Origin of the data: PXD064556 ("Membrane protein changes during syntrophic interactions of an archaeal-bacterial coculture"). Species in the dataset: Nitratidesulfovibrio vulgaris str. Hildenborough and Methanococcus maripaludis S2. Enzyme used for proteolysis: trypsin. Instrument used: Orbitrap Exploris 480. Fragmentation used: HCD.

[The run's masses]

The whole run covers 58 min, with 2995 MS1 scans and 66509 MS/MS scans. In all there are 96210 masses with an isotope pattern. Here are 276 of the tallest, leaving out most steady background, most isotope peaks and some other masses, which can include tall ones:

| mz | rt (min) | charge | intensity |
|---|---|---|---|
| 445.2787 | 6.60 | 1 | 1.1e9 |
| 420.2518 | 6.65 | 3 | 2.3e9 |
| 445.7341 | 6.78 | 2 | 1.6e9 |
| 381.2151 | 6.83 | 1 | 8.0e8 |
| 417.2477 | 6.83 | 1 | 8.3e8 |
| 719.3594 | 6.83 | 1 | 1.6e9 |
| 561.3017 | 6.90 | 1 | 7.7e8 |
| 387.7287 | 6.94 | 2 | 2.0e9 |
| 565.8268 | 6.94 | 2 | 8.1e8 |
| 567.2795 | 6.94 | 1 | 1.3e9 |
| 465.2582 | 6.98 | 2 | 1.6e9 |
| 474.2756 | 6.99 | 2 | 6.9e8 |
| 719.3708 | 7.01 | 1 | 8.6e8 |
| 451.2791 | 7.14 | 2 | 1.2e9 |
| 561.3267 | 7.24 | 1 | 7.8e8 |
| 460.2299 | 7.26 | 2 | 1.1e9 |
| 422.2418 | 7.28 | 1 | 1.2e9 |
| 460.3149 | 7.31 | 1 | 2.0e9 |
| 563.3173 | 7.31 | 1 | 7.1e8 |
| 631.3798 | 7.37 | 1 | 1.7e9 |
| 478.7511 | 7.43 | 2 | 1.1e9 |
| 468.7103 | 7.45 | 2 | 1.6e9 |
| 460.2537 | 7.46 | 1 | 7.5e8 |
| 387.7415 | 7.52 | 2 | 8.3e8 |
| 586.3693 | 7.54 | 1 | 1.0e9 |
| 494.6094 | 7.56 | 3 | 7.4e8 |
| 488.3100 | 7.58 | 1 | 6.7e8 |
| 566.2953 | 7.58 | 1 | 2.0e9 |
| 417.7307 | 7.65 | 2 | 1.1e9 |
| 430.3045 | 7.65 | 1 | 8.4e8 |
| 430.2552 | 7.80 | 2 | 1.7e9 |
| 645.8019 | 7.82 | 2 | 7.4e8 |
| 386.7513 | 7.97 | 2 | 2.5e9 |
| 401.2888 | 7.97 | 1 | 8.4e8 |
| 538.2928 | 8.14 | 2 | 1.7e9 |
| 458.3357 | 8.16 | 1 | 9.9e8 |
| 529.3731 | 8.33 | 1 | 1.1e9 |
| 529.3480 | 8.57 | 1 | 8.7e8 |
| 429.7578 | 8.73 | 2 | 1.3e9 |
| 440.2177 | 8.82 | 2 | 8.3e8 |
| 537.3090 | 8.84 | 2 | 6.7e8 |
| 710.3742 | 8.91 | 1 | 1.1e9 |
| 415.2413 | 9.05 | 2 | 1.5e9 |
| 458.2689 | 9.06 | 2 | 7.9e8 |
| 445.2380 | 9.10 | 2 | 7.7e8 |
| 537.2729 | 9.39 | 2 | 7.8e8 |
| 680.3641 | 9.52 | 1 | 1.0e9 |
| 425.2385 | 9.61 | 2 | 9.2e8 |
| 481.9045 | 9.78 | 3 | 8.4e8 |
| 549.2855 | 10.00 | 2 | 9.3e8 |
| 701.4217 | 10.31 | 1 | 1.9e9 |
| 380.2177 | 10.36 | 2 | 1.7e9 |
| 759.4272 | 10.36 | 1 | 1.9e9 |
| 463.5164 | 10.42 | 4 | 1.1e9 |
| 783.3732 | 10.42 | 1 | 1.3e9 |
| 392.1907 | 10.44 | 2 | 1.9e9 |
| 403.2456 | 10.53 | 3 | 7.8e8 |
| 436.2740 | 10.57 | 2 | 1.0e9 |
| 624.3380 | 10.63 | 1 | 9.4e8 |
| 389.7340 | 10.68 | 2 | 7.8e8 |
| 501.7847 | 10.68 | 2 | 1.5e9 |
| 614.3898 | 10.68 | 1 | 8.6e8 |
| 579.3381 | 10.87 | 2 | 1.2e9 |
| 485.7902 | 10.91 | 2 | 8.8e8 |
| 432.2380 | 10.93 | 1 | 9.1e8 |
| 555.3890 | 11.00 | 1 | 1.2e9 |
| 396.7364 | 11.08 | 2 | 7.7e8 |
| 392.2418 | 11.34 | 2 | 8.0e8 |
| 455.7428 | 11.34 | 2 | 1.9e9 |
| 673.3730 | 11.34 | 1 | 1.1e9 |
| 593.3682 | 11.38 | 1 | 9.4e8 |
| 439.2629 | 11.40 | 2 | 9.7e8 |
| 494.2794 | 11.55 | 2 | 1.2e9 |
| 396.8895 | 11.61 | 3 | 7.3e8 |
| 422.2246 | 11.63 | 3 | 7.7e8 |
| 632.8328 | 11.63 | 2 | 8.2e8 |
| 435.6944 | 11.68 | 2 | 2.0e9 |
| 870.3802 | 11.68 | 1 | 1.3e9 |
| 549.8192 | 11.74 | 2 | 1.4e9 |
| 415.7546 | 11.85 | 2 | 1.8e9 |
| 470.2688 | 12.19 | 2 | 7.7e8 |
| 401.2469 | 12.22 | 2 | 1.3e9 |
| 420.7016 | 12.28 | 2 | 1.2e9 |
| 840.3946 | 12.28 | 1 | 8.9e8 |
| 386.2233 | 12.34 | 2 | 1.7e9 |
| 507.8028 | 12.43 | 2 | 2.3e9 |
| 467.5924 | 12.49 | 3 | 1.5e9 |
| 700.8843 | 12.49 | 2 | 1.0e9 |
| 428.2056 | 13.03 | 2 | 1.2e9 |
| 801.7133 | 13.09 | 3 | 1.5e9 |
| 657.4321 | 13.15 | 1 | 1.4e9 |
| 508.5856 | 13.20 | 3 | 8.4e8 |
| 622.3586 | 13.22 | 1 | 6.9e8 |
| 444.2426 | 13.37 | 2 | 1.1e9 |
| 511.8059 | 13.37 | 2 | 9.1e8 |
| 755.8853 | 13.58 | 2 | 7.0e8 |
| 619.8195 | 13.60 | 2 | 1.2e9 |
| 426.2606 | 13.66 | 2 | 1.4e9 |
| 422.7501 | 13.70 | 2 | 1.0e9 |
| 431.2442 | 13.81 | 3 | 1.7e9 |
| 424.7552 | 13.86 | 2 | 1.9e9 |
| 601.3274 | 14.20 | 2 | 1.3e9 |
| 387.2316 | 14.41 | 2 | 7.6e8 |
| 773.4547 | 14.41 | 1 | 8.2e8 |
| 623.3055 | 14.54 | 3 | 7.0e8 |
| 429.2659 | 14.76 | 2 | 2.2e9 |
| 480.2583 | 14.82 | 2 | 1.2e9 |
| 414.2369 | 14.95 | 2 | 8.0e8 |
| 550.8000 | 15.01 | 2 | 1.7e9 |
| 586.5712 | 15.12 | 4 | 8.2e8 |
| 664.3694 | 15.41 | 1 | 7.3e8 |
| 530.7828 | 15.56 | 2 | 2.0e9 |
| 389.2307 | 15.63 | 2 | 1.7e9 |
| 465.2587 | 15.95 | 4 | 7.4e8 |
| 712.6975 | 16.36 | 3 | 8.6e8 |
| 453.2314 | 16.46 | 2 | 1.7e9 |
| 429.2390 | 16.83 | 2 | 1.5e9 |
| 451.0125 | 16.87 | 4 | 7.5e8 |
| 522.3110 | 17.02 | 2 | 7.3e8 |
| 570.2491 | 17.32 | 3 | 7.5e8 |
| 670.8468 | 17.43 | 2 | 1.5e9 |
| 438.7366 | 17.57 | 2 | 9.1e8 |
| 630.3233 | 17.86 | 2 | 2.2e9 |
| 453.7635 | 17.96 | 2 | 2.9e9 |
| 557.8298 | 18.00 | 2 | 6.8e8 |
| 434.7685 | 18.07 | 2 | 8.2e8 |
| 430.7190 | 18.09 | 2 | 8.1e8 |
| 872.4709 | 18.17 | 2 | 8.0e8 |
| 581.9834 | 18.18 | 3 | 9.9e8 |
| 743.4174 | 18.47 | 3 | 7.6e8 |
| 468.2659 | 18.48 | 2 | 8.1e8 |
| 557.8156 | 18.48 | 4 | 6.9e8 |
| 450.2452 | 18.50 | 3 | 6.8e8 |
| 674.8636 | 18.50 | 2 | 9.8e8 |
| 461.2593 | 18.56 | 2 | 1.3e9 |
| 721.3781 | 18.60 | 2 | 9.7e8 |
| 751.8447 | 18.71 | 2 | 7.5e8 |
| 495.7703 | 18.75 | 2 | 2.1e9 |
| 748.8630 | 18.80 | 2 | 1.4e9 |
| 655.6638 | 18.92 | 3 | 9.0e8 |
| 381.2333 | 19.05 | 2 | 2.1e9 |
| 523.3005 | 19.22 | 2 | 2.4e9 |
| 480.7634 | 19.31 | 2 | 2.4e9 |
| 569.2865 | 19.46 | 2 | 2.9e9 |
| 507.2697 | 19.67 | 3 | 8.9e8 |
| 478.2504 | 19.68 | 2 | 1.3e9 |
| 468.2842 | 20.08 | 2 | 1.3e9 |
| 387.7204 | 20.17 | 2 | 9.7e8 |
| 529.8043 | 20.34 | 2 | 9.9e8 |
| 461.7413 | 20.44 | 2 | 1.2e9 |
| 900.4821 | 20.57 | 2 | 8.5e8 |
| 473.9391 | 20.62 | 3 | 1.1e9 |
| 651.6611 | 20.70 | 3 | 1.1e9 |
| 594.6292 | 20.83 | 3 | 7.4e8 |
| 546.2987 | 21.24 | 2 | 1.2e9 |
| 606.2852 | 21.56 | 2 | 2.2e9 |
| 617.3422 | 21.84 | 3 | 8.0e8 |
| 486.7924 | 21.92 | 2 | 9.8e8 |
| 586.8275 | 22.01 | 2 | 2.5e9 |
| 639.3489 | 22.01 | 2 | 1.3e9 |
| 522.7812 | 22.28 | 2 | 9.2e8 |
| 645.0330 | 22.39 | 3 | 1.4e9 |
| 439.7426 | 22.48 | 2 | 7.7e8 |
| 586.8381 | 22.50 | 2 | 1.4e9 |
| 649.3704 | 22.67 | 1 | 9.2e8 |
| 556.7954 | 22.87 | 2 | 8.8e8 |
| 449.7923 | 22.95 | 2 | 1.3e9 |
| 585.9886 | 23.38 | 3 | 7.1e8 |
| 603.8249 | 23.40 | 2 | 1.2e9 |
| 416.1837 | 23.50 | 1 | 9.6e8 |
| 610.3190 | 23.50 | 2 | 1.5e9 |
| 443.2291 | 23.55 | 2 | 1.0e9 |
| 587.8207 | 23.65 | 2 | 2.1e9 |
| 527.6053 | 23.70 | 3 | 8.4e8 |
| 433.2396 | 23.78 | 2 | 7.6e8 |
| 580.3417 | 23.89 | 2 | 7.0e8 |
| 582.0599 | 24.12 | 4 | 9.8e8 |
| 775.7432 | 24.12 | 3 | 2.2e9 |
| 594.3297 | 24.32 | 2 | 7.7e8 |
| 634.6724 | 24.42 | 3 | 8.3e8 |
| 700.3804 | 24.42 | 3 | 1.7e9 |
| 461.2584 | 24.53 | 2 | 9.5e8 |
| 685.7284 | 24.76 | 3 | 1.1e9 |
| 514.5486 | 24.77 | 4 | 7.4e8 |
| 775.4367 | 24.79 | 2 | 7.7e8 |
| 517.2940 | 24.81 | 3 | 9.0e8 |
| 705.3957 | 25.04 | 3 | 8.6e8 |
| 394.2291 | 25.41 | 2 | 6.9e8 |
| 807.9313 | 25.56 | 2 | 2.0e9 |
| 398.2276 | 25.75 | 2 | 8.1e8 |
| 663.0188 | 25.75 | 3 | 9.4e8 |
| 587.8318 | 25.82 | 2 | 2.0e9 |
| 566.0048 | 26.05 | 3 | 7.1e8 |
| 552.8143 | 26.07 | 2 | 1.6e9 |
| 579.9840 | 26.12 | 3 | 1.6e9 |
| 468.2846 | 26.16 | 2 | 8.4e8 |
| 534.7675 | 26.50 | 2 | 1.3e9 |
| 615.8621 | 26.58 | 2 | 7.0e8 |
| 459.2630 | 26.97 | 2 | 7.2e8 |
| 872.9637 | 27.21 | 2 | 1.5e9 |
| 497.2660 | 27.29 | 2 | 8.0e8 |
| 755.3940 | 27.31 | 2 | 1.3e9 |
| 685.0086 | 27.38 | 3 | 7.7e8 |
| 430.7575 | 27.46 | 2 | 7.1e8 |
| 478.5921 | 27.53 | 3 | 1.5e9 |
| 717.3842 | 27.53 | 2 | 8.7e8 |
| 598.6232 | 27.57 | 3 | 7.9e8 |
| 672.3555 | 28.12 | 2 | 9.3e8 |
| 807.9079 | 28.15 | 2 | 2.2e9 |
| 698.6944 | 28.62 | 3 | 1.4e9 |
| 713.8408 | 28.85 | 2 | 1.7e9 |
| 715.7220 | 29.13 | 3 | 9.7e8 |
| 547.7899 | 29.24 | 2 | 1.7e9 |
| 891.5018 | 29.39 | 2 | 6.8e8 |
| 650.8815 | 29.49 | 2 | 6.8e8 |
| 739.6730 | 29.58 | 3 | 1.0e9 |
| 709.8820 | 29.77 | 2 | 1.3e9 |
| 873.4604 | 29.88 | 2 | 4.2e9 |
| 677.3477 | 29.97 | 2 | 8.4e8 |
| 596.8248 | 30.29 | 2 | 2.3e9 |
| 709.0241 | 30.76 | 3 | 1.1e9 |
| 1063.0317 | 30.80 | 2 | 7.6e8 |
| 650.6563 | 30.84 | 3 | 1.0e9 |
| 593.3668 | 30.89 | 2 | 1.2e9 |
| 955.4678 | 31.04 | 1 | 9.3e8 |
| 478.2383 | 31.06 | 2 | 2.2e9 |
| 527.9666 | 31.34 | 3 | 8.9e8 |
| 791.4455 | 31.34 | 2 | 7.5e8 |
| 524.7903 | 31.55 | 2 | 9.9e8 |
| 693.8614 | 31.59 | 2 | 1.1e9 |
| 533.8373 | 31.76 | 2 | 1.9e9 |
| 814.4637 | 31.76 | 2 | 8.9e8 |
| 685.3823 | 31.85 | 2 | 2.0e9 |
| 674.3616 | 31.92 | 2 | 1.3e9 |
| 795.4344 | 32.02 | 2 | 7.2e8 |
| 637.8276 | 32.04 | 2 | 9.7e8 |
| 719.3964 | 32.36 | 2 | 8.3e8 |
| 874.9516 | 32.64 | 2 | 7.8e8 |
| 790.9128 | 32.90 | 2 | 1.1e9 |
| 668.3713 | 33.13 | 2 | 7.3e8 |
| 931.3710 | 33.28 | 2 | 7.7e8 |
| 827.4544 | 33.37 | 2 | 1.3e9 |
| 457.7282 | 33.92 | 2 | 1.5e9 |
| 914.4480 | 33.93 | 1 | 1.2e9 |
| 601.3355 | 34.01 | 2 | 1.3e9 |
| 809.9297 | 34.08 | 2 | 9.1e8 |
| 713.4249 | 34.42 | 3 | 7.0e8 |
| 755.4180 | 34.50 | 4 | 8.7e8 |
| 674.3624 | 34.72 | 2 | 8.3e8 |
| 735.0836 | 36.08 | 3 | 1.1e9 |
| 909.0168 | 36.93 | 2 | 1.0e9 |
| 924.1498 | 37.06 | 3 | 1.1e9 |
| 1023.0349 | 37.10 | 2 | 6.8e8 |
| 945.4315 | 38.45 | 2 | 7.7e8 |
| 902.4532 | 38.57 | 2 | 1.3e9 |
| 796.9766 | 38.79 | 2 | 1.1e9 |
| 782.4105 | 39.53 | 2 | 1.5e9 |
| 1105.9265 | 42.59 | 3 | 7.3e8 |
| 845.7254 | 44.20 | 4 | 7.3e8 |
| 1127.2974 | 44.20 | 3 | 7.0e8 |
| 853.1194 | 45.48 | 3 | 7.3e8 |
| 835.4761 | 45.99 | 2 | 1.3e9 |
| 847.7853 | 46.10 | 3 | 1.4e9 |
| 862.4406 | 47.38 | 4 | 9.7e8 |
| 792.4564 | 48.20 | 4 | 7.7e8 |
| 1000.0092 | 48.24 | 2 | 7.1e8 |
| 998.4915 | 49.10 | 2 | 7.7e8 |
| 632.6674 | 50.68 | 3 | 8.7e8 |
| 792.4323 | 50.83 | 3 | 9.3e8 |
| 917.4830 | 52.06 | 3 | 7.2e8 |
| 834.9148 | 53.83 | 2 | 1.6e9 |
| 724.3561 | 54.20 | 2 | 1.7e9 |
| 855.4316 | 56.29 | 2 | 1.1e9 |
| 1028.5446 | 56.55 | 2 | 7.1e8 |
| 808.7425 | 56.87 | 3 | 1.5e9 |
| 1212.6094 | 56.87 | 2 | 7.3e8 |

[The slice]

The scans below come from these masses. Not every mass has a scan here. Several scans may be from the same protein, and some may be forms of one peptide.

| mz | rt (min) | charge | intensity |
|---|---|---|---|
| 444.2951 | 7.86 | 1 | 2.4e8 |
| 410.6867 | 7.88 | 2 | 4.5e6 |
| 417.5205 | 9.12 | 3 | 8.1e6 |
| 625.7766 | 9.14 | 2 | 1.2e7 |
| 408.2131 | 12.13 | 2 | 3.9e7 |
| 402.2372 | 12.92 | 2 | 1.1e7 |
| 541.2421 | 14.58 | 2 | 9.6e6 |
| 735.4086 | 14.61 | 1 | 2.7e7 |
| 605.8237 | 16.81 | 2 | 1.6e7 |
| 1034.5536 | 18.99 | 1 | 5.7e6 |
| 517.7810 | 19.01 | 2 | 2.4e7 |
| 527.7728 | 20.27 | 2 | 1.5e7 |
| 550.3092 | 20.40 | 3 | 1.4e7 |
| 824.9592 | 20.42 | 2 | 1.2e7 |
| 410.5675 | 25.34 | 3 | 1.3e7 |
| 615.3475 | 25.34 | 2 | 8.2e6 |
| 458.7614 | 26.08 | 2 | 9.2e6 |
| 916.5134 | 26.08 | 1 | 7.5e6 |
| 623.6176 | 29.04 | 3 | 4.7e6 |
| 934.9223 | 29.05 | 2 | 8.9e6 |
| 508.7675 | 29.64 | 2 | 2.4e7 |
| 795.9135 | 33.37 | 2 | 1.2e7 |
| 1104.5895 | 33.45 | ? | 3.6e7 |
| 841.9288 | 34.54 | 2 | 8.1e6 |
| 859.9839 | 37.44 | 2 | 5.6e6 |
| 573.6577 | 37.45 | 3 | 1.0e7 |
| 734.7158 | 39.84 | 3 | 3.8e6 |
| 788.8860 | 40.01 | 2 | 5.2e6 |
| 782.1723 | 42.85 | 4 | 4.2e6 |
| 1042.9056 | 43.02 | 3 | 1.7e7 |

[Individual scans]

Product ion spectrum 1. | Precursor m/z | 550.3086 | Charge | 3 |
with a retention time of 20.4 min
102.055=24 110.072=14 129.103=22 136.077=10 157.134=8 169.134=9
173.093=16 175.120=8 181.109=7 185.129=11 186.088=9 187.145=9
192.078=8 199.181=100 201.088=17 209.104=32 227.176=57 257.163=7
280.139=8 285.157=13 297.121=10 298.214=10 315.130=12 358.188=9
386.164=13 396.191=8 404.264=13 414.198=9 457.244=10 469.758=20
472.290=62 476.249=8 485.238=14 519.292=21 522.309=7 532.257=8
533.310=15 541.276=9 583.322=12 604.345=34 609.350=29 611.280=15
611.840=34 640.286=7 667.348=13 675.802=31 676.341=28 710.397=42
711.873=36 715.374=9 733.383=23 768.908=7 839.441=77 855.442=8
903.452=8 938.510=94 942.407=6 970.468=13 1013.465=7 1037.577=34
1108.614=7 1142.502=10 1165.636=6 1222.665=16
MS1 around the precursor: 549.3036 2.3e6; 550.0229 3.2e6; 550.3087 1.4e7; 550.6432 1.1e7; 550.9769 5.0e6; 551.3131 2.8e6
Fragment ions: Imm-E (102.055); Imm-H (110.072); internal-LA-CO (157.134); internal-AE-CO (173.093); y1 (175.120); internal-LA (185.129); internal-GGA (186.088); a2 (199.181); internal-AE (201.088); b2 (227.176); internal-GGAV (285.157); b3 (298.214); internal-AEGG (315.130); y8 2+ (469.758); y4 (472.290); y9 2+ (519.292); y11 2+ (583.322); y5 (609.350); y13-H2O 2+ (667.348); y6 (710.397); y14 2+ (711.873); y7 (839.441); y8 (938.510); y9 (1037.577); y10 (1108.614); y11 (1165.636); y12 (1222.665)
First choice: ILAEGGAVVETHPLSR (confidence 0.99)
Probable second peptide in the scan: AHAETPDRDLDELEAETRK, 4+, precursor 549.77. Ions: b2 (209.104); b3 (280.139); y3 (404.264); y4 (533.310); y5 (604.345); y6 (733.383)

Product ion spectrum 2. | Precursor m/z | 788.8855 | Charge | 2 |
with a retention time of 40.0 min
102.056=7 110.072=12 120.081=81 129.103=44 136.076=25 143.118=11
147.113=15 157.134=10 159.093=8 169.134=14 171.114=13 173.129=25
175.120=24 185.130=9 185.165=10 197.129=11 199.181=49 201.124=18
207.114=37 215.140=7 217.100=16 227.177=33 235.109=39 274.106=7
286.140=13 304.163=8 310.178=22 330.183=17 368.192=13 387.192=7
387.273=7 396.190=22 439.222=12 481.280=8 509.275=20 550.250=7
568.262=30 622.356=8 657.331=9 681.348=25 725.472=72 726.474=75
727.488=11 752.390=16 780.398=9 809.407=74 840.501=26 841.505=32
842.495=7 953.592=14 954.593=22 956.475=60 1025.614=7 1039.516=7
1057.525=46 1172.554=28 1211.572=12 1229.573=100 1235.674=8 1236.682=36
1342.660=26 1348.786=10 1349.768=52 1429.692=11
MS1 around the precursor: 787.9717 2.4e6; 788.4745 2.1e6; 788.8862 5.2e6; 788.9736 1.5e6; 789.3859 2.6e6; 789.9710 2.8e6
Fragment ions: Imm-E (102.056); Imm-F (120.081); y1-H2O (129.103); Imm-Y (136.076); internal-LG-CO (143.118); y1 (147.113); internal-AI-CO (157.134); internal-LG (171.114); internal-SL-CO (173.129); internal-AI (185.130); internal-SL (201.124); a2 (207.114); b2-H2O (217.100); b2 (235.109); internal-GDT (274.106); internal-LGD (286.140); y2 (310.178); b3-H2O (330.183); internal-LGDT (387.192); y3 (439.222); y4-H2O (550.250); y4 (568.262); y5 (681.348); y6 (752.390); y7 (809.407); y8 (956.475); y9-H2O (1039.516); y9 (1057.525); y10 (1172.554); y11-H2O (1211.572); y11 (1229.573); y12 (1342.660); y13 (1429.692)
First choice: FSLGDTFGAIEEYK (confidence 0.99)

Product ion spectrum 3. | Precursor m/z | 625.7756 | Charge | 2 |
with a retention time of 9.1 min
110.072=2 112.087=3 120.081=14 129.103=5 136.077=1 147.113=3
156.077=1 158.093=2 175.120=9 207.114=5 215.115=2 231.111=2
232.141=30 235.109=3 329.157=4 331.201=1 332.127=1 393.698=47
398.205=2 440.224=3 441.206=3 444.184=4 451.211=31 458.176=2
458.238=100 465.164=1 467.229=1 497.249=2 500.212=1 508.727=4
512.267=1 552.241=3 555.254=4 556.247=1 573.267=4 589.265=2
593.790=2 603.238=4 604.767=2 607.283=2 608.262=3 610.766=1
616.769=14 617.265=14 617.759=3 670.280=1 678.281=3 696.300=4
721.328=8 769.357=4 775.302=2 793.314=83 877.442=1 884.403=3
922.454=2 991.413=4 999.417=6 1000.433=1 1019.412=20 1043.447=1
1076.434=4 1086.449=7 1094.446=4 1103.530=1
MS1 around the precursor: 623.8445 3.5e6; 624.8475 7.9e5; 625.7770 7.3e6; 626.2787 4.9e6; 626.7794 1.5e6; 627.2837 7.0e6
Fragment ions: Imm-R-NH3 (112.087); Imm-F (120.081); y1-NH3 (158.093); y1 (175.120); a2 (207.114); y2-NH3 (215.115); y2 (232.141); b2 (235.109); internal-DGR (329.157); b3-H2O (332.127); y7 2+ (393.698); y4-H2O (440.224); y4-NH3 (441.206); internal-DDGR (444.184); y8 2+ (451.211); y4 (458.238); b4 (465.164); y9-NH3 2+ (500.212); y9 2+ (508.727); y10 2+ (552.241); y5-H2O (555.254); y5 (573.267); p-H2O 2+ (616.769); p-NH3 2+ (617.265); b6 (678.281); y7-NH3 (769.357); b7-H2O (775.302); b7 (793.314); a9 (991.413); y9-NH3 (999.417); b9 (1019.412); b10 (1076.434); y10-NH3 (1086.449)
First choice: FSDDGRDPEGR (confidence 0.99)

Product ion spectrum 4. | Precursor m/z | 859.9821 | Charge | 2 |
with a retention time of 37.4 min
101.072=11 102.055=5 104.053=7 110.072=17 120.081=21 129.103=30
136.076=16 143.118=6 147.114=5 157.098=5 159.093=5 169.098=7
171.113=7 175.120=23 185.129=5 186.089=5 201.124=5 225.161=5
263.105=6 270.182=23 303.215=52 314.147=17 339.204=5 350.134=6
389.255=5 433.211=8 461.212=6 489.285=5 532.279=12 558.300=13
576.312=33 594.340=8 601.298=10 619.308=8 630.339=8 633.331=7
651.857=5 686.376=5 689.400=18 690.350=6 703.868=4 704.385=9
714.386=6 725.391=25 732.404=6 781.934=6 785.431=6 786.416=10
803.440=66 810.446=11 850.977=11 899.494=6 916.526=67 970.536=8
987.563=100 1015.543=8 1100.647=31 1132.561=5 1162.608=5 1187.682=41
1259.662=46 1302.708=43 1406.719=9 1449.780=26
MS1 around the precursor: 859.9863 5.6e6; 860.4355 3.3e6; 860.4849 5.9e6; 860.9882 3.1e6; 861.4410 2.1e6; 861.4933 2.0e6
Fragment ions: Imm-F (120.081); a2 (129.103); internal-GI-CO (143.118); b2 (157.098); internal-GI (171.113); y1 (175.120); internal-LA (185.129); internal-SL (201.124); internal-FD (263.105); b3 (270.182); y2 (303.215); internal-FDS (350.134); internal-GIFD (433.211); y4 (489.285); b5 (532.279); y5-H2O (558.300); y5 (576.312); y11 2+ (594.340); b6-H2O (601.298); b6 (619.308); y12 2+ (651.857); y6 (689.400); b7-H2O (714.386); y13 2+ (725.391); y14 2+ (781.934); b8-H2O (785.431); y7-NH3 (786.416); b8 (803.440); y15 2+ (810.446); p-H2O 2+ (850.977); y8-NH3 (899.494); b9 (916.526); y9-NH3 (970.536); y9 (987.563); y10 (1100.647); y11 (1187.682); y12 (1302.708); y13 (1449.780)
First choice: VGIFDSLALNISADKR (confidence 0.99)

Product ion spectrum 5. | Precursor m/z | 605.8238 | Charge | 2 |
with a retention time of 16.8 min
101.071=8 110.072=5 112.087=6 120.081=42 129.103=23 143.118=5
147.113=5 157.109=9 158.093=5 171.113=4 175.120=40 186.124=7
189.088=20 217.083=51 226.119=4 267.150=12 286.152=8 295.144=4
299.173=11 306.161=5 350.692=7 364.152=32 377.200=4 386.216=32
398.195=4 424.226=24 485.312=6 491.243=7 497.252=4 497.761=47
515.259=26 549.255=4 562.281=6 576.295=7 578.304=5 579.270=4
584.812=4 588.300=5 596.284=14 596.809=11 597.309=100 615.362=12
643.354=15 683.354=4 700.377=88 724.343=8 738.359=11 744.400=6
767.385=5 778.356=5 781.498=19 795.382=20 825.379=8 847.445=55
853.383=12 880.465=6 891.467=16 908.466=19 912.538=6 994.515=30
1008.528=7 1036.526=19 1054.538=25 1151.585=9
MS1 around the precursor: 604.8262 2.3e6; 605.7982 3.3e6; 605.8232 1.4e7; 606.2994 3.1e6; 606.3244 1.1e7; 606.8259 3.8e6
Fragment ions: Imm-Q (101.071); Imm-R-NH3 (112.087); Imm-F (120.081); y1-H2O (157.109); y1-NH3 (158.093); y1 (175.120); y2-NH3 (286.152); b6 2+ (398.195); b4 (596.284); p-NH3 2+ (597.309); y5 (615.362); b5 (724.343); y6 (744.400); a6 (767.385); b6-NH3 (778.356); b6 (795.382); a7 (880.465); y7 (891.467); b7 (908.466); a8 (1008.528); b8 (1036.526); y8 (1054.538)
First choice: RYFEQALQR (confidence 0.99)

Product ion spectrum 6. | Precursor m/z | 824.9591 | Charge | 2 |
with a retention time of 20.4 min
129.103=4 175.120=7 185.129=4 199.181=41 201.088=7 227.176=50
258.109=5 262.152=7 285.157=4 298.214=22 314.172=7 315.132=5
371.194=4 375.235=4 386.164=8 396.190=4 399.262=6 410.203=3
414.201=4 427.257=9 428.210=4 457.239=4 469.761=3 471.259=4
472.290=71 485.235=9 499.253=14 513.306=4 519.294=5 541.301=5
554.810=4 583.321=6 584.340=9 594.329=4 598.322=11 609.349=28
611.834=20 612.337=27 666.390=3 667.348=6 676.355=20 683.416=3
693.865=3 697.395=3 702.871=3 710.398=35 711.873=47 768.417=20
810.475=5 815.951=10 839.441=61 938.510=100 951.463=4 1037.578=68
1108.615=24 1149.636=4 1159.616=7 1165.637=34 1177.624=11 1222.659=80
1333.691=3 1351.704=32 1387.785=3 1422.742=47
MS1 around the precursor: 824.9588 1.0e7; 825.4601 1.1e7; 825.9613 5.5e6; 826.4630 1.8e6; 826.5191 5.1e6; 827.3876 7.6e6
The same neutral mass as scan 1, in a different charge state and at about the same time. Recurring here: that scan's y8 2+, y9, y9 2+, y10, y11, y11 2+, y12 and y14 2+.
Fragment ions: y1 (175.120); internal-LA (185.129); a2 (199.181); internal-AE (201.088); b2 (227.176); internal-AEG (258.109); y2 (262.152); internal-GGAV (285.157); b3 (298.214); internal-LAE (314.172); internal-AEGG (315.132); internal-LAEG (371.194); y3 (375.235); a4 (399.262); b4 (427.257); y8 2+ (469.761); y4 (472.290); a6 (513.306); y9 2+ (519.294); b6 (541.301); y10 2+ (554.810); y11 2+ (583.321); a7 (584.340); b7-H2O (594.329); y5 (609.349); y12 2+ (611.834); b7 (612.337); y13-H2O 2+ (667.348); y13 2+ (676.355); y14-H2O 2+ (702.871); y6 (710.398); y14 2+ (711.873); y15 2+ (768.417); b9 (810.475); p-H2O 2+ (815.951); y7 (839.441); y8 (938.510); y9 (1037.578); y10 (1108.615); a12 (1149.636); b12-H2O (1159.616); y11 (1165.637); b12 (1177.624); y12 (1222.659); y13-H2O (1333.691); y13 (1351.704); y14 (1422.742)
First choice: ILAEGGAVVETHPLSR (confidence 0.99)

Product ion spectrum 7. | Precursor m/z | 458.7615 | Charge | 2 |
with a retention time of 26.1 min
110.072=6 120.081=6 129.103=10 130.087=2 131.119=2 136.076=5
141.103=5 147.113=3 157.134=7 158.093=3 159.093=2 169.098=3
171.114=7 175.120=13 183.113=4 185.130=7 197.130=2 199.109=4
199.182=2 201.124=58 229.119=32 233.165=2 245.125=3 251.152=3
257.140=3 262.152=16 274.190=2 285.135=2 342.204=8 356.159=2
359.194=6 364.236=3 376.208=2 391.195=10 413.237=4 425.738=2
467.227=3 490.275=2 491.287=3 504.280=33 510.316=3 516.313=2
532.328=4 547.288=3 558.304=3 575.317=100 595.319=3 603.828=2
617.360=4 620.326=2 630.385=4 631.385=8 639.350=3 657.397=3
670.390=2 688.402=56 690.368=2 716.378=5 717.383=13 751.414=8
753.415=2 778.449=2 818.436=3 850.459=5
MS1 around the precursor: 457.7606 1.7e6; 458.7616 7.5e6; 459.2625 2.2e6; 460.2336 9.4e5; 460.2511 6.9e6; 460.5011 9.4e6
Fragment ions: internal-IA-CO (157.134); y1-NH3 (158.093); y1 (175.120); internal-IA (185.130); a2 (201.124); b2 (229.119); y2-NH3 (245.125); y2 (262.152); b3 (342.204); y3 (391.195); b4 (413.237); y4 (504.280); y5 (575.317); y6-H2O (670.390); y6 (688.402)
First choice: DLIALESR (confidence 0.99)

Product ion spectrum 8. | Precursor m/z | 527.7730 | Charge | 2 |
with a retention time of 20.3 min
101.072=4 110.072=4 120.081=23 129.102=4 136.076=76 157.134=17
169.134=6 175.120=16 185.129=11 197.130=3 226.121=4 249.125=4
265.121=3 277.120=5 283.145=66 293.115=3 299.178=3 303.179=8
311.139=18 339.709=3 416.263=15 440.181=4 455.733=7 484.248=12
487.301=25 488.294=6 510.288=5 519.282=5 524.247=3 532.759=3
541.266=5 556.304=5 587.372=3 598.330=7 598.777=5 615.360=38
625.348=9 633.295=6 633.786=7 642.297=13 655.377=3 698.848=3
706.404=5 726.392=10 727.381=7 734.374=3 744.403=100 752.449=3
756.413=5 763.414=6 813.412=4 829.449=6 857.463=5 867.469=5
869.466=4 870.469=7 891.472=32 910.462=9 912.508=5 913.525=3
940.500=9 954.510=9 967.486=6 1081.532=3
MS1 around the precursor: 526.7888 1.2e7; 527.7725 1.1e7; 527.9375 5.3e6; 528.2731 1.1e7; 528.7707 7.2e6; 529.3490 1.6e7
Relative to scan 5, this peptide measures about 156.10 Da lighter. The peaks in common include scan 5's y1, y5, y6 and y7. Moved by the same mass: that scan's b4 to 440.181 (b3 here).
Fragment ions: Imm-Q (101.072); Imm-F (120.081); Imm-Y (136.076); internal-AL-CO (157.134); y1 (175.120); internal-AL (185.129); internal-FE-CO (249.125); internal-FE (277.120); a2 (283.145); y2 (303.179); b2 (311.139); y3 (416.263); b3 (440.181); y4 (487.301); y5-NH3 (598.330); y5 (615.360); y6-H2O (726.392); y6-NH3 (727.381); y6 (744.403); y7 (891.472)
First choice: YFEQALQR (confidence 0.99)

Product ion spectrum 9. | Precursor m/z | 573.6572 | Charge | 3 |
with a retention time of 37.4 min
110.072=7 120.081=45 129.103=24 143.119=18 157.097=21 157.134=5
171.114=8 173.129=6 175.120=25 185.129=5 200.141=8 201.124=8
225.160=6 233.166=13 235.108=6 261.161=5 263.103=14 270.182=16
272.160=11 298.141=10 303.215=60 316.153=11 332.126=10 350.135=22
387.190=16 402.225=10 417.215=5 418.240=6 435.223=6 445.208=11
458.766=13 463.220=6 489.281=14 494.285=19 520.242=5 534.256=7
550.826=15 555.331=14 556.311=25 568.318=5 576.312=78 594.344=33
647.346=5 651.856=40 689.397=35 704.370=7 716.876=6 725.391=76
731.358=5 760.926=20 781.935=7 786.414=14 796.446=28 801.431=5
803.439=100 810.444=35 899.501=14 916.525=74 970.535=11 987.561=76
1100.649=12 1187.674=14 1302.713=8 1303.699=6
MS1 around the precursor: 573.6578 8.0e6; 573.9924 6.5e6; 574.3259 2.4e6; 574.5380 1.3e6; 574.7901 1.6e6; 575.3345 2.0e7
The same neutral mass as scan 4, in a different charge state and at about the same time. Recurring here: that scan's y10, y11, y11 2+, y12, y12 2+, y13 2+, y14 2+ and y15 2+.
Fragment ions: Imm-F (120.081); a2 (129.103); internal-GI-CO (143.119); b2 (157.097); internal-LA-CO (157.134); internal-GI (171.114); internal-SL-CO (173.129); y1 (175.120); internal-LA (185.129); internal-SL (201.124); internal-IF-CO (233.166); internal-FD-CO (235.108); internal-IF (261.161); internal-FD (263.103); b3 (270.182); internal-SLA (272.160); internal-DSL-H2O (298.141); y2 (303.215); internal-DSL (316.153); internal-FDS-H2O (332.126); internal-FDS (350.135); internal-DSLA (387.190); y7 2+ (402.225); y3 (418.240); y8 2+ (458.766); internal-IFDS (463.220); y4 (489.281); y9 2+ (494.285); y10 2+ (550.826); y5 (576.312); y11 2+ (594.344); y12 2+ (651.856); y6 (689.397); y13-NH3 2+ (716.876); y13 2+ (725.391); y14 2+ (781.935); y7-NH3 (786.414); y15-H2O 2+ (801.431); b8 (803.439); y15 2+ (810.444); y8-NH3 (899.501); b9 (916.525); y9-NH3 (970.535); y9 (987.561); y10 (1100.649); y11 (1187.674); y12 (1302.713)
First choice: VGIFDSLALNISADKR (confidence 0.99)

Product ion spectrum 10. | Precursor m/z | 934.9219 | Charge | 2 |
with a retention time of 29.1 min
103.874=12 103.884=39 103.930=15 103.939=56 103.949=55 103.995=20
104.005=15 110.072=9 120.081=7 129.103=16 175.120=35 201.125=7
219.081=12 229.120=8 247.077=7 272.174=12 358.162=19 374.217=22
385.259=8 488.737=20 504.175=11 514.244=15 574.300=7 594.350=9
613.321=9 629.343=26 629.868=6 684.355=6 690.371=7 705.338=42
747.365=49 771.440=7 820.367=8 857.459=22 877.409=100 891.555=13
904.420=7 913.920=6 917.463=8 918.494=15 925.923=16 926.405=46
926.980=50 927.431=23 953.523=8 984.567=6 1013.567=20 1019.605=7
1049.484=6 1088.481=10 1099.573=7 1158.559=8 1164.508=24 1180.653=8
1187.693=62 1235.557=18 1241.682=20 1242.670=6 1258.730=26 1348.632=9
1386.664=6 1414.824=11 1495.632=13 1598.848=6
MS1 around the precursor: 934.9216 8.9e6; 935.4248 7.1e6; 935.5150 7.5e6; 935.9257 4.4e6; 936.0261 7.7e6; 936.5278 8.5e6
Fragment ions: Imm-F (120.081); y1 (175.120); a2 (219.081); b2 (247.077); y3 (374.217); y8 2+ (488.737); b5 (504.175); y5 (574.300); y6 (705.338); y13 2+ (747.365); y7 (820.367); y15 2+ (877.409); p-H2O 2+ (925.923); p-NH3 2+ (926.405); b9 (1049.484); y9-NH3 (1088.481); b10 (1164.508); y10-NH3 (1235.557); y11-NH3 (1348.632); b13 (1495.632)
First choice: DMEGALFERDMAEQAR (confidence 0.99)

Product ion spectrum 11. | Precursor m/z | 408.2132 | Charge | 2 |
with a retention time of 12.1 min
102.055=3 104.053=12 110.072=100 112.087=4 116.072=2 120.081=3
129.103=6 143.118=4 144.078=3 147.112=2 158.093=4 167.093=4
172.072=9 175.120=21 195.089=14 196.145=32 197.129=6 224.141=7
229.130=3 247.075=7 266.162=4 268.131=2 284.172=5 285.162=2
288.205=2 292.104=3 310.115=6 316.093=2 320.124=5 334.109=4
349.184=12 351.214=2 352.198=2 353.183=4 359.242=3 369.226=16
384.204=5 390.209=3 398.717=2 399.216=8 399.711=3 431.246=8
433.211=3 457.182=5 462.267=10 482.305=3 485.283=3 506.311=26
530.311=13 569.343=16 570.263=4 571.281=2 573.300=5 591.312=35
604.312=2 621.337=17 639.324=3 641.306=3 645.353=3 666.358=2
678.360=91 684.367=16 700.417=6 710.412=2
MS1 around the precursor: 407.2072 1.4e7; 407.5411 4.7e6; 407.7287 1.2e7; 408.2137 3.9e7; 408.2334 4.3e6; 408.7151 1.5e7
Fragment ions: Imm-H (110.072); Imm-R-NH3 (112.087); Imm-F (120.081); y1-NH3 (158.093); a2 (167.093); y1 (175.120); b2 (195.089); y2-NH3 (229.130); b3-H2O (292.104); b3 (310.115); internal-GDF (320.124); y3 (359.242); internal-GDFL (433.211); b4 (457.182); y4 (506.311); b5 (570.263); y5-NH3 (604.312); y5 (621.337); b6 (641.306); y6 (678.360)
First choice: HGDFLAR (confidence 0.99)
Probable second peptide in the scan: MDSLPPR, 2+, precursor 408.21. Ions: b2 (247.075); b3 (334.109); y3 (369.226); y5 (569.343); y6 (684.367)

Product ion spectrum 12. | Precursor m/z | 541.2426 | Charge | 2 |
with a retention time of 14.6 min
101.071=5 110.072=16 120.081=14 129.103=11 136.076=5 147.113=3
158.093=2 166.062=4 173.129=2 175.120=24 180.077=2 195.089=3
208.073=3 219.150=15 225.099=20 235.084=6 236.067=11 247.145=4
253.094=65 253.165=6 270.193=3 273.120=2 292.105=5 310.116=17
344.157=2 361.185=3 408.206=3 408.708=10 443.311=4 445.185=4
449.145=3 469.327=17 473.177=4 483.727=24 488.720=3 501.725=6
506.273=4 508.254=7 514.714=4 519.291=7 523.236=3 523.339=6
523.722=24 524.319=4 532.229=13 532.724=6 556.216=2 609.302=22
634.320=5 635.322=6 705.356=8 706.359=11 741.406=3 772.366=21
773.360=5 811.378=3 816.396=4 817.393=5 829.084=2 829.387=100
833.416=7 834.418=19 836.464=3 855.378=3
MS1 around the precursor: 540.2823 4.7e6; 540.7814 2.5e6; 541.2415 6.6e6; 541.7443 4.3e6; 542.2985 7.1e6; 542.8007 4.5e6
Fragment ions: Imm-H (110.072); Imm-F (120.081); Imm-Y (136.076); y1-NH3 (158.093); y1 (175.120); internal-HG (195.089); a2 (225.099); b2-H2O (235.084); b2 (253.094); y2-NH3 (273.120); b3-H2O (292.105); b3 (310.116); y3-NH3 (344.157); y3 (361.185); a4 (445.185); b4 (473.177); y8 2+ (483.727); y4 (508.254); p-NH3 2+ (532.724); b5-H2O (556.216); y5 (609.302); y6 (772.366); y7-H2O (811.378); y7 (829.387)
First choice: DHGYTFADR (confidence 0.99)
Probable second peptide in the scan: FVQADGSLSR, 2+, precursor 540.28. Ions: b2 (247.145); y5 (519.291); y6 (634.320); y7 (705.356); y8 (833.416)

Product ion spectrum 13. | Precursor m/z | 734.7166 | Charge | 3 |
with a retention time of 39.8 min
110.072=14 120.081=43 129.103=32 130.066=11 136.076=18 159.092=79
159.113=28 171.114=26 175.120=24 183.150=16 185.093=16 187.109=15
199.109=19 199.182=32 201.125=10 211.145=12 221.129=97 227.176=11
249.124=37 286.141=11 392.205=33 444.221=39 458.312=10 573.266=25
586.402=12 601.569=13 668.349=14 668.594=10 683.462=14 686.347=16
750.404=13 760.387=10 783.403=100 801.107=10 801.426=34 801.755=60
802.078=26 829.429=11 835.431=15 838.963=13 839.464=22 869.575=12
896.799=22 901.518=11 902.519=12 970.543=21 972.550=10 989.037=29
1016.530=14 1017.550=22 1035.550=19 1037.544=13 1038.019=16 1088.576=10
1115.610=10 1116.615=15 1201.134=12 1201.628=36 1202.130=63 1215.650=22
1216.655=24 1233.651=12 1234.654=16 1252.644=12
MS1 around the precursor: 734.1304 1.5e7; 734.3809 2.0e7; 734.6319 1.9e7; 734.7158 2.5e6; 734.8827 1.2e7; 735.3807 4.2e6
Fragment ions: Imm-H (110.072); Imm-W (159.092); a2 (159.113); y1 (175.120); b2 (187.109); internal-LGD (286.141); y7 2+ (392.205); y4 (444.221); y5 (573.266); y6 (686.347); y7 (783.403); b9-H2O (902.519); b10 (1035.550); b12-H2O (1215.650); b12-H2O isotope (1216.655); b12 (1233.651); b12 isotope (1234.654)
First choice: SVAEILHLGDPTWPIEPGDR (confidence 0.90)
Probable second peptide in the scan: TFSPTPENINREWFVVDAEDKILGR, 4+, precursor 734.13. Ions: b2 (249.124); y4 (458.312); y5 (586.402); y8 (901.518); y10 (1115.610)

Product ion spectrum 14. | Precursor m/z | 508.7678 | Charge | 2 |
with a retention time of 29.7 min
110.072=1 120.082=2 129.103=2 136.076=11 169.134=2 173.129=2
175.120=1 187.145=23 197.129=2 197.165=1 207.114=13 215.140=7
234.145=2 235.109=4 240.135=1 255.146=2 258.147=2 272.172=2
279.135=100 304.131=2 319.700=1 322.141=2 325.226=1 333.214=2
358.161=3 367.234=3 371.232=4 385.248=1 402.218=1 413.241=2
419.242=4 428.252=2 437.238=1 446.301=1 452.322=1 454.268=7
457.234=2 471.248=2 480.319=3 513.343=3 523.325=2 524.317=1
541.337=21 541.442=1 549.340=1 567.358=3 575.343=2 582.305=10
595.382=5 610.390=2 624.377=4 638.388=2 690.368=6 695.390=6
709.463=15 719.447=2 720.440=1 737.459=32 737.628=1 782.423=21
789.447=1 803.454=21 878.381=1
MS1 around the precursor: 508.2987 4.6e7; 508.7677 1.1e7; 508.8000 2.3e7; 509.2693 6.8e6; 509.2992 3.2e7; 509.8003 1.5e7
Fragment ions: Imm-F (120.082); Imm-Y (136.076); y1 (175.120); a2 (207.114); b2 (235.109); y2-NH3 (255.146); y2 (272.172); b3-H2O (304.131); b3 (322.141); y3-NH3 (402.218); y3 (419.242); y4 (582.305); y5 (695.390); y6 (782.423)
First choice: AYSLYFPR (confidence 0.99)
Probable second peptide in the scan: KEIGLPVPY, 2+, precursor 508.30. Ions: b2 (258.147); y2 (279.135); b3 (371.232); b4 (428.252); b5 (541.337); b6 (638.388); b7 (737.459)

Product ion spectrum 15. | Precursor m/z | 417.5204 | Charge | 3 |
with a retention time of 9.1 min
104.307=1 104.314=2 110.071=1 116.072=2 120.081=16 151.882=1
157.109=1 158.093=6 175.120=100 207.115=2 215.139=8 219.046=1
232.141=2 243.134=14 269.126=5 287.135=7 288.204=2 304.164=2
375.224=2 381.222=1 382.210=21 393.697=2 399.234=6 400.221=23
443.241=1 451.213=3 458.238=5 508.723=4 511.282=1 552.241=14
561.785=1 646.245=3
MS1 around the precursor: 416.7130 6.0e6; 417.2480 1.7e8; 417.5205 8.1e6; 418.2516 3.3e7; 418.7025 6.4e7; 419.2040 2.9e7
Same neutral mass as scan 3, at another charge and at about the same time. Shared peaks include scan 3's y1, y2, y4, y7 2+, y8 2+, y9 2+ and y10 2+.
Fragment ions: Imm-F (120.081); y1-H2O (157.109); y1-NH3 (158.093); y1 (175.120); a2 (207.115); y2 (232.141); y5 2+ (287.135); y7 2+ (393.697); y8 2+ (451.213); y4 (458.238); y9 2+ (508.723); y10 2+ (552.241)
First choice: FSDDGRDPEGR (confidence 0.99)

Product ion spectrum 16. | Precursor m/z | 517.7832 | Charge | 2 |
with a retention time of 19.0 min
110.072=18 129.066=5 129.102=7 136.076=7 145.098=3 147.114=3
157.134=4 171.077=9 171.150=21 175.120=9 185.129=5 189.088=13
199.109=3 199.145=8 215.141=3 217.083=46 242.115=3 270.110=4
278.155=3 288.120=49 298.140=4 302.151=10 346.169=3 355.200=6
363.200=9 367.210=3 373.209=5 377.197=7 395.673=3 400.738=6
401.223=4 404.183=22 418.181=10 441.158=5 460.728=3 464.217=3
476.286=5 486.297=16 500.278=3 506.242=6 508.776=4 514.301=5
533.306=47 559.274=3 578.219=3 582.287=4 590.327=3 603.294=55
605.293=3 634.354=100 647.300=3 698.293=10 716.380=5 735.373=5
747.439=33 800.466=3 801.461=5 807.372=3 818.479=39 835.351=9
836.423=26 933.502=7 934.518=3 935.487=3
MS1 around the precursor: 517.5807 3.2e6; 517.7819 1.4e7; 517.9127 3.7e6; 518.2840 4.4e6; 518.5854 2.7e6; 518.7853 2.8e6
Fragment ions: internal-AL-CO (157.134); y1 (175.120); internal-AL (185.129); a2 (189.088); internal-LT (215.141); b2 (217.083); b3-H2O (270.110); b3 (288.120); y3 (363.200); y8-H2O 2+ (400.738); y4 (476.286); p-H2O 2+ (508.776); y5 (533.306); b6 (559.274); y6 (634.354); y7 (747.439); y8-H2O (800.466); y8 (818.479); y9 (933.502)
First choice: TDALTGLSTR (confidence 0.99)
Probable second peptide in the scan: GSIHGMDHLPEAMR, 3+, precursor 517.58. Ions: y3 (377.197); y4 (506.242); y5 (603.294); b7 (698.293); y6 (716.380); b8 (835.351)

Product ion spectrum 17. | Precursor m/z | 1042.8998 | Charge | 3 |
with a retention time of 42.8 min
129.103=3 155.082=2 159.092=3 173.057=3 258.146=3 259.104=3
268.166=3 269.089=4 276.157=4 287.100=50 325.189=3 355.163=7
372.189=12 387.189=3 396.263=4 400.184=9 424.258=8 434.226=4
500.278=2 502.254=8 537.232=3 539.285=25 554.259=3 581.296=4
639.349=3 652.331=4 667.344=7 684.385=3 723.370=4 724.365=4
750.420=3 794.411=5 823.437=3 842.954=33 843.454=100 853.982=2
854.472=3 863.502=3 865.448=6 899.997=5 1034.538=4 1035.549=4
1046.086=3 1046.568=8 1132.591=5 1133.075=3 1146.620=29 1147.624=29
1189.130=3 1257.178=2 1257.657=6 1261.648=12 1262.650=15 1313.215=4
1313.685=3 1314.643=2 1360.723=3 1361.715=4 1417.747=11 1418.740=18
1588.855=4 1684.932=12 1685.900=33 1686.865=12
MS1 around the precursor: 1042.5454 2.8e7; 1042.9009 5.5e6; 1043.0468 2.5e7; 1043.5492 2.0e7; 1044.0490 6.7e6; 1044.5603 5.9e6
Fragment ions: -
First choice: unassigned

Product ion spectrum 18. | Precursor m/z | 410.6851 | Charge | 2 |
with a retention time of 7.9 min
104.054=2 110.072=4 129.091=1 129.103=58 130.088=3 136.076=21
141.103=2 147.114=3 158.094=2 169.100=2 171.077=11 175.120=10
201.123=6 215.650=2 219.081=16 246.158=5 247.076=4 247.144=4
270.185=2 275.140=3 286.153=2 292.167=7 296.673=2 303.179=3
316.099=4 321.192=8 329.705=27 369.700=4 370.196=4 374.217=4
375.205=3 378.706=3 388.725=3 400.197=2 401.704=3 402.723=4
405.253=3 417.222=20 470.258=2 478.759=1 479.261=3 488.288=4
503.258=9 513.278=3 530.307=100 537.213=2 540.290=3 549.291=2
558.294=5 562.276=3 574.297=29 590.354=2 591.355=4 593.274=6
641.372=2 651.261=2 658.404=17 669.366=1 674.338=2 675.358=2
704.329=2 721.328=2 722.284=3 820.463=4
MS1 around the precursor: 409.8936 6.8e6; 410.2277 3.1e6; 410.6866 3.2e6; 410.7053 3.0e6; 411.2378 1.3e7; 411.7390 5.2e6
Relative to scan 10, this peptide measures about 1048.47 Da lighter. The peaks in common include that scan's b2, y1, y3 and y5.
Fragment ions: Imm-M (104.054); y1-NH3 (158.094); y1 (175.120); a2 (219.081); y2 (246.158); b2 (247.076); y3 (374.217); y4 (503.258); y5 (574.297)
First choice: DMAEQAR (confidence 0.99)

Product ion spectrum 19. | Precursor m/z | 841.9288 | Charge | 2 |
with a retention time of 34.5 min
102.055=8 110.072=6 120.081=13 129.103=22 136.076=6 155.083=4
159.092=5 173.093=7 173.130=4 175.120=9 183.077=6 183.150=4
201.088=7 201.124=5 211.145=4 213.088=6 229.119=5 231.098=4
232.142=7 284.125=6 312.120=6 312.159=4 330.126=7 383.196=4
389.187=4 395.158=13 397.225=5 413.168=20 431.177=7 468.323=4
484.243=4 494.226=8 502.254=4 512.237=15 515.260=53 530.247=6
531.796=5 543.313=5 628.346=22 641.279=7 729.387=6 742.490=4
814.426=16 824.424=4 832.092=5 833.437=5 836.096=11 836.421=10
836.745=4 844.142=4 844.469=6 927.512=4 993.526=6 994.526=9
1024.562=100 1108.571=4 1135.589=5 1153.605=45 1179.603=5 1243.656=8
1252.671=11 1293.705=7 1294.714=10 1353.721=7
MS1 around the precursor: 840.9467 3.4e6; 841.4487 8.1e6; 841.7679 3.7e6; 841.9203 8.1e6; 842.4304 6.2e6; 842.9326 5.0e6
Fragment ions: a1 (102.055); internal-PG (155.083); Imm-W (159.092); a2 (173.093); internal-TV-CO (173.130); y1 (175.120); b2-H2O (183.077); internal-PL-CO (183.150); b2 (201.088); internal-TV (201.124); internal-PL (211.145); internal-ET-H2O (213.088); internal-VE (229.119); internal-ET (231.098); y2 (232.142); internal-PGE (284.125); b3-H2O (312.120); internal-PLW (397.225); b4-H2O (413.168); b4 (431.177); a5 (502.254); b5-H2O (512.237); y5 (515.260); b5 (530.247); y6 (628.346); b6-H2O (641.279); y7 (814.426); y8 (927.512); y9 (1024.562); y10-H2O (1135.589); y10 (1153.605); y11 (1252.671); y12 (1353.721)
First choice: EAETVEPLWLPGEGR (confidence 0.99)

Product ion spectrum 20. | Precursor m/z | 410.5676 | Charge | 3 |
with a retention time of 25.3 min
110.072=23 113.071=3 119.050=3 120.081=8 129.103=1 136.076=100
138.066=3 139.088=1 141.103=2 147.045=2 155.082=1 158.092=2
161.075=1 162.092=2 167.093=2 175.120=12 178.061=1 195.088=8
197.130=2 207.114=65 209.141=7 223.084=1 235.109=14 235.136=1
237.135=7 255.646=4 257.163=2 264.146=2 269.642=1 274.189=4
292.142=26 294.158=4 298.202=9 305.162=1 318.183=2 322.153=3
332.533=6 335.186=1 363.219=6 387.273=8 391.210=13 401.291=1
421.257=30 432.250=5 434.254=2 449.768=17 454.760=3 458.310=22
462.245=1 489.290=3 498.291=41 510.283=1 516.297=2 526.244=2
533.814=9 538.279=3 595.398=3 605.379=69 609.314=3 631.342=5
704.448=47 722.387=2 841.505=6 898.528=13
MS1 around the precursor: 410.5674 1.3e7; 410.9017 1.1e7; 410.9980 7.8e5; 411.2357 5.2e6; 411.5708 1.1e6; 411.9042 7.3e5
Fragment ions: Imm-H (110.072); Imm-F (120.081); Imm-Y (136.076); internal-PG (155.082); y1-NH3 (158.092); internal-GH-CO (167.093); y1 (175.120); internal-GH (195.088); a2 (207.114); internal-HV-CO (209.141); b2 (235.109); internal-HV (237.135); y2-NH3 (257.163); y2 (274.189); internal-PGH (292.142); internal-GHV (294.158); internal-VFA (318.183); y9 3+ (332.533); y3 (387.273); internal-PGHV (391.210); y7 2+ (421.257); y8 2+ (449.768); y4 (458.310); y9 2+ (498.291); b5 (526.244); y10 2+ (533.814); internal-PGHVF (538.279); y5 (605.379); internal-PGHVFA (609.314); y6 (704.448); y7 (841.505); y8 (898.528)
First choice: YAPGHVFALVR (confidence 0.99)

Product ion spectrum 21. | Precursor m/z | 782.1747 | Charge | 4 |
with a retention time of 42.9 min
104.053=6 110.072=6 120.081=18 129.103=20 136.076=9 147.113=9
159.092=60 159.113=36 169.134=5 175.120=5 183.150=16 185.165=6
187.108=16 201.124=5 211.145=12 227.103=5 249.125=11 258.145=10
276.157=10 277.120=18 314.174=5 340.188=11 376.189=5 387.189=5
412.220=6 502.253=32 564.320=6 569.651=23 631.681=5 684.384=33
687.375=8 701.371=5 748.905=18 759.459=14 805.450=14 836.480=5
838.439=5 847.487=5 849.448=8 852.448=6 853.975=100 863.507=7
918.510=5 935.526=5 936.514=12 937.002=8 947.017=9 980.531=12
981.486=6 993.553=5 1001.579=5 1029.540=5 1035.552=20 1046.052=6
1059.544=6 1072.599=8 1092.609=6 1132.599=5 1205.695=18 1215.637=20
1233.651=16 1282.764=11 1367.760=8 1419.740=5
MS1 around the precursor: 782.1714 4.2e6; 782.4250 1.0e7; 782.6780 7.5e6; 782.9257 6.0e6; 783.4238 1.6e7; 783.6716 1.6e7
Relative to scan 13, the neutral mass is about 923.54 Da heavier. Recurring here: that scan's b2, b10 and b12. Shifted by that mass, divided by the ion's charge: scan 13's y4 to 1367.760 (y12 here), y7 2+ to 853.975 (y15 2+ here).
Fragment ions: Imm-H (110.072); y1-H2O (129.103); y1 (147.113); Imm-W (159.092); a2 (159.113); internal-PI-CO (183.150); b2 (187.108); internal-PI (211.145); internal-EP (227.103); b3 (258.145); y2 (276.157); internal-AEI (314.174); internal-PIE (340.188); b4 (387.189); y4 (502.253); y15 3+ (569.651); y16 3+ (631.681); y12 2+ (684.384); b13-H2O 2+ (701.371); y13 2+ (748.905); y14 2+ (805.450); y22 3+ (838.439); y15 2+ (853.975); b8 (863.507); y16 2+ (947.017); y26 3+ (980.531); b10 (1035.552); y18 2+ (1046.052); b11 (1132.599); b12-H2O (1215.637); b12 (1233.651); y12 (1367.760); b13 (1419.740)
First choice: SVAEILHLGDPTWPIEPGDRLTLLPEEK (confidence 0.99)
Probable second peptide in the scan: FEVLANPDRLFMPEGKPLALEPVAFAVR, 4+, precursor 782.43. Ions: y1 (175.120); b2 (277.120); b3 (376.189); y7 (759.459); y9 (1001.579); y12 (1282.764)

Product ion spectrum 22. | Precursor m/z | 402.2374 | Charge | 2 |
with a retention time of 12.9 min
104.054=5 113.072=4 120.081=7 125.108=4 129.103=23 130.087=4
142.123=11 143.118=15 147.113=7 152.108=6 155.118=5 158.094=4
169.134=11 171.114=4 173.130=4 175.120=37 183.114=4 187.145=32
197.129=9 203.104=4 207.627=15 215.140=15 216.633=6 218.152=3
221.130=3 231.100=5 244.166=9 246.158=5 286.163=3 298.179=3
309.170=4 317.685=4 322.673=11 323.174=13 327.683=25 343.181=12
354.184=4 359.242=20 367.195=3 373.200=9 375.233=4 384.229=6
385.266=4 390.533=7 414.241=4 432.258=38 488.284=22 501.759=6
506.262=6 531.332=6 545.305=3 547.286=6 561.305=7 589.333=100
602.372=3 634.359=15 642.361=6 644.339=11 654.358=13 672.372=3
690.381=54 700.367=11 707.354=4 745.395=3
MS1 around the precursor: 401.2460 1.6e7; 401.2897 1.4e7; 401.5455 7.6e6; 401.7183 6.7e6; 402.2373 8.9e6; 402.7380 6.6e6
Fragment ions: y1-NH3 (158.094); y1 (175.120); a2 (187.145); b2-H2O (197.129); internal-TT (203.104); b2 (215.140); internal-TE (231.100); y2 (246.158); y5-H2O 2+ (286.163); b3-H2O (298.179); y3 (359.242); y4 (488.284); y5 (589.333); y6-H2O (672.372); y6 (690.381)
First choice: LTTELAR (confidence 0.99)

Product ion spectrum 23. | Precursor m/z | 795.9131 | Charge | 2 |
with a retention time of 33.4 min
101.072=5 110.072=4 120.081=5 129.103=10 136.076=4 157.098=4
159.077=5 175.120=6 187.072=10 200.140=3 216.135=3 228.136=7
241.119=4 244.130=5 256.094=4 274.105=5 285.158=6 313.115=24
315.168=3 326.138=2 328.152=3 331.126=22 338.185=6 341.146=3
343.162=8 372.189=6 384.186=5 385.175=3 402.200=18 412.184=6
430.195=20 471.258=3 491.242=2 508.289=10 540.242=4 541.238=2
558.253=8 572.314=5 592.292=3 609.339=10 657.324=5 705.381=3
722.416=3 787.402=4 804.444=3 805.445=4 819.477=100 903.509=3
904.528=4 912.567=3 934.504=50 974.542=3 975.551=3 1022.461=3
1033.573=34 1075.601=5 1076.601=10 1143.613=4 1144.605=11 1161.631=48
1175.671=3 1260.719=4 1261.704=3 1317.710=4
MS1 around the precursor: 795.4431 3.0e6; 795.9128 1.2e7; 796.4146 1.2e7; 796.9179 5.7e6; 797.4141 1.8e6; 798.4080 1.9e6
Fragment ions: Imm-Q (101.072); internal-GV-CO (129.103); Imm-Y (136.076); internal-GV (157.098); a2 (159.077); y1 (175.120); b2 (187.072); internal-VQ-CO (200.140); internal-VQ (228.136); internal-SGV (244.130); b3-H2O (256.094); b3 (274.105); internal-GVQ (285.158); b4-H2O (313.115); b4 (331.126); y2 (338.185); internal-QVD (343.162); internal-SGVQ (372.189); a5 (402.200); b5-H2O (412.184); b5 (430.195); y4 (508.289); b6-H2O (540.242); b6 (558.253); y10-H2O 2+ (572.314); y5 (609.339); b7 (657.324); y6 (722.416); p-NH3 2+ (787.402); y7 (819.477); y8 (934.504); y9 (1033.573); y10-H2O (1143.613); y10-NH3 (1144.605); y10 (1161.631)
First choice: DASGVQVDPLTGLYR (confidence 0.99)
Probable second peptide in the scan: GGVTTVTAVVLTGGMAR, 2+, precursor 795.45. Ions: b4 (315.168); y5 (491.242); y6 (592.292); y8 (804.444); y9 (903.509); y11 (1075.601)

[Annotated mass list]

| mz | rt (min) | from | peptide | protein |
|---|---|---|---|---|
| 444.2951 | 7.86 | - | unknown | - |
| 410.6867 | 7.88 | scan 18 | DMAEQAR | TPR/GGDEF domain protein (Q727U1) |
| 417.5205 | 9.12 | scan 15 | FSDDGRDPEGR | TPR/GGDEF domain protein (Q727U1) |
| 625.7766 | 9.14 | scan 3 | FSDDGRDPEGR | TPR/GGDEF domain protein (Q727U1) |
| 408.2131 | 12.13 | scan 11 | HGDFLAR | TPR/GGDEF domain protein (Q727U1) |
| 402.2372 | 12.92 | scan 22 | LTTELAR | TPR/GGDEF domain protein (Q727U1) |
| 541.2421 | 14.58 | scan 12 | DHGYTFADR | TPR/GGDEF domain protein (Q727U1) |
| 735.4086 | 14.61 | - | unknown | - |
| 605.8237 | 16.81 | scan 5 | RYFEQALQR | TPR/GGDEF domain protein (Q727U1) |
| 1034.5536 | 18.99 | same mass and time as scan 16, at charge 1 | TDALTGLSTR | TPR/GGDEF domain protein (Q727U1) |
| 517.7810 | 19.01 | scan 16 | TDALTGLSTR | TPR/GGDEF domain protein (Q727U1) |
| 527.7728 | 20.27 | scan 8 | YFEQALQR | TPR/GGDEF domain protein (Q727U1) |
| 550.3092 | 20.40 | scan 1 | ILAEGGAVVETHPLSR | TPR/GGDEF domain protein (Q727U1) |
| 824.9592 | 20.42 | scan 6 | ILAEGGAVVETHPLSR | TPR/GGDEF domain protein (Q727U1) |
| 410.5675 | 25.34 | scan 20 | YAPGHVFALVR | TPR/GGDEF domain protein (Q727U1) |
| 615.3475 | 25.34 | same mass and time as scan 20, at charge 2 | YAPGHVFALVR | TPR/GGDEF domain protein (Q727U1) |
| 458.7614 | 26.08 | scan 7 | DLIALESR | TPR/GGDEF domain protein (Q727U1) |
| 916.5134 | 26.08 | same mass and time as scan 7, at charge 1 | DLIALESR | TPR/GGDEF domain protein (Q727U1) |
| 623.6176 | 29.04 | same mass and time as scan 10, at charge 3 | DMEGALFERDMAEQAR | TPR/GGDEF domain protein (Q727U1) |
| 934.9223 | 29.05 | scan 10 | DMEGALFERDMAEQAR | TPR/GGDEF domain protein (Q727U1) |
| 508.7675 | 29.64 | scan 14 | AYSLYFPR | TPR/GGDEF domain protein (Q727U1) |
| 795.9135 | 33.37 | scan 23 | DASGVQVDPLTGLYR | TPR/GGDEF domain protein (Q727U1) |
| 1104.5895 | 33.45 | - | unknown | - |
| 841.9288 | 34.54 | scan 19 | EAETVEPLWLPGEGR | TPR/GGDEF domain protein (Q727U1) |
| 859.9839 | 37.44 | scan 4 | VGIFDSLALNISADKR | TPR/GGDEF domain protein (Q727U1) |
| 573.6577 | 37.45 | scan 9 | VGIFDSLALNISADKR | TPR/GGDEF domain protein (Q727U1) |
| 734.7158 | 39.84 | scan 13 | SVAEILHLGDPTWPIEPGDR | TPR/GGDEF domain protein (Q727U1) |
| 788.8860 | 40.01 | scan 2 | FSLGDTFGAIEEYK | TPR/GGDEF domain protein (Q727U1) |
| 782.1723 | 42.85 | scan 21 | SVAEILHLGDPTWPIEPGDRLTLLPEEK | TPR/GGDEF domain protein (Q727U1) |
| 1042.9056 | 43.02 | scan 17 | unknown | - |

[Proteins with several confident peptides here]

- Scans 1, 2, 3, 4, 5, 6, 7, 8, 9, 10, 11, 12, 13, 14, 15, 16, 18, 19, 20, 21, 22 and 23: 19 peptides of TPR/GGDEF domain protein (DVU_2763, Q727U1, Nitratidesulfovibrio vulgaris). These scans cover residues 116-123, 136-158, 209-218, 271-286, 357-372, 402-417, 469-496, 503-524, 542-552, 652-681, 712-720 and 754-764 of its 891 residues.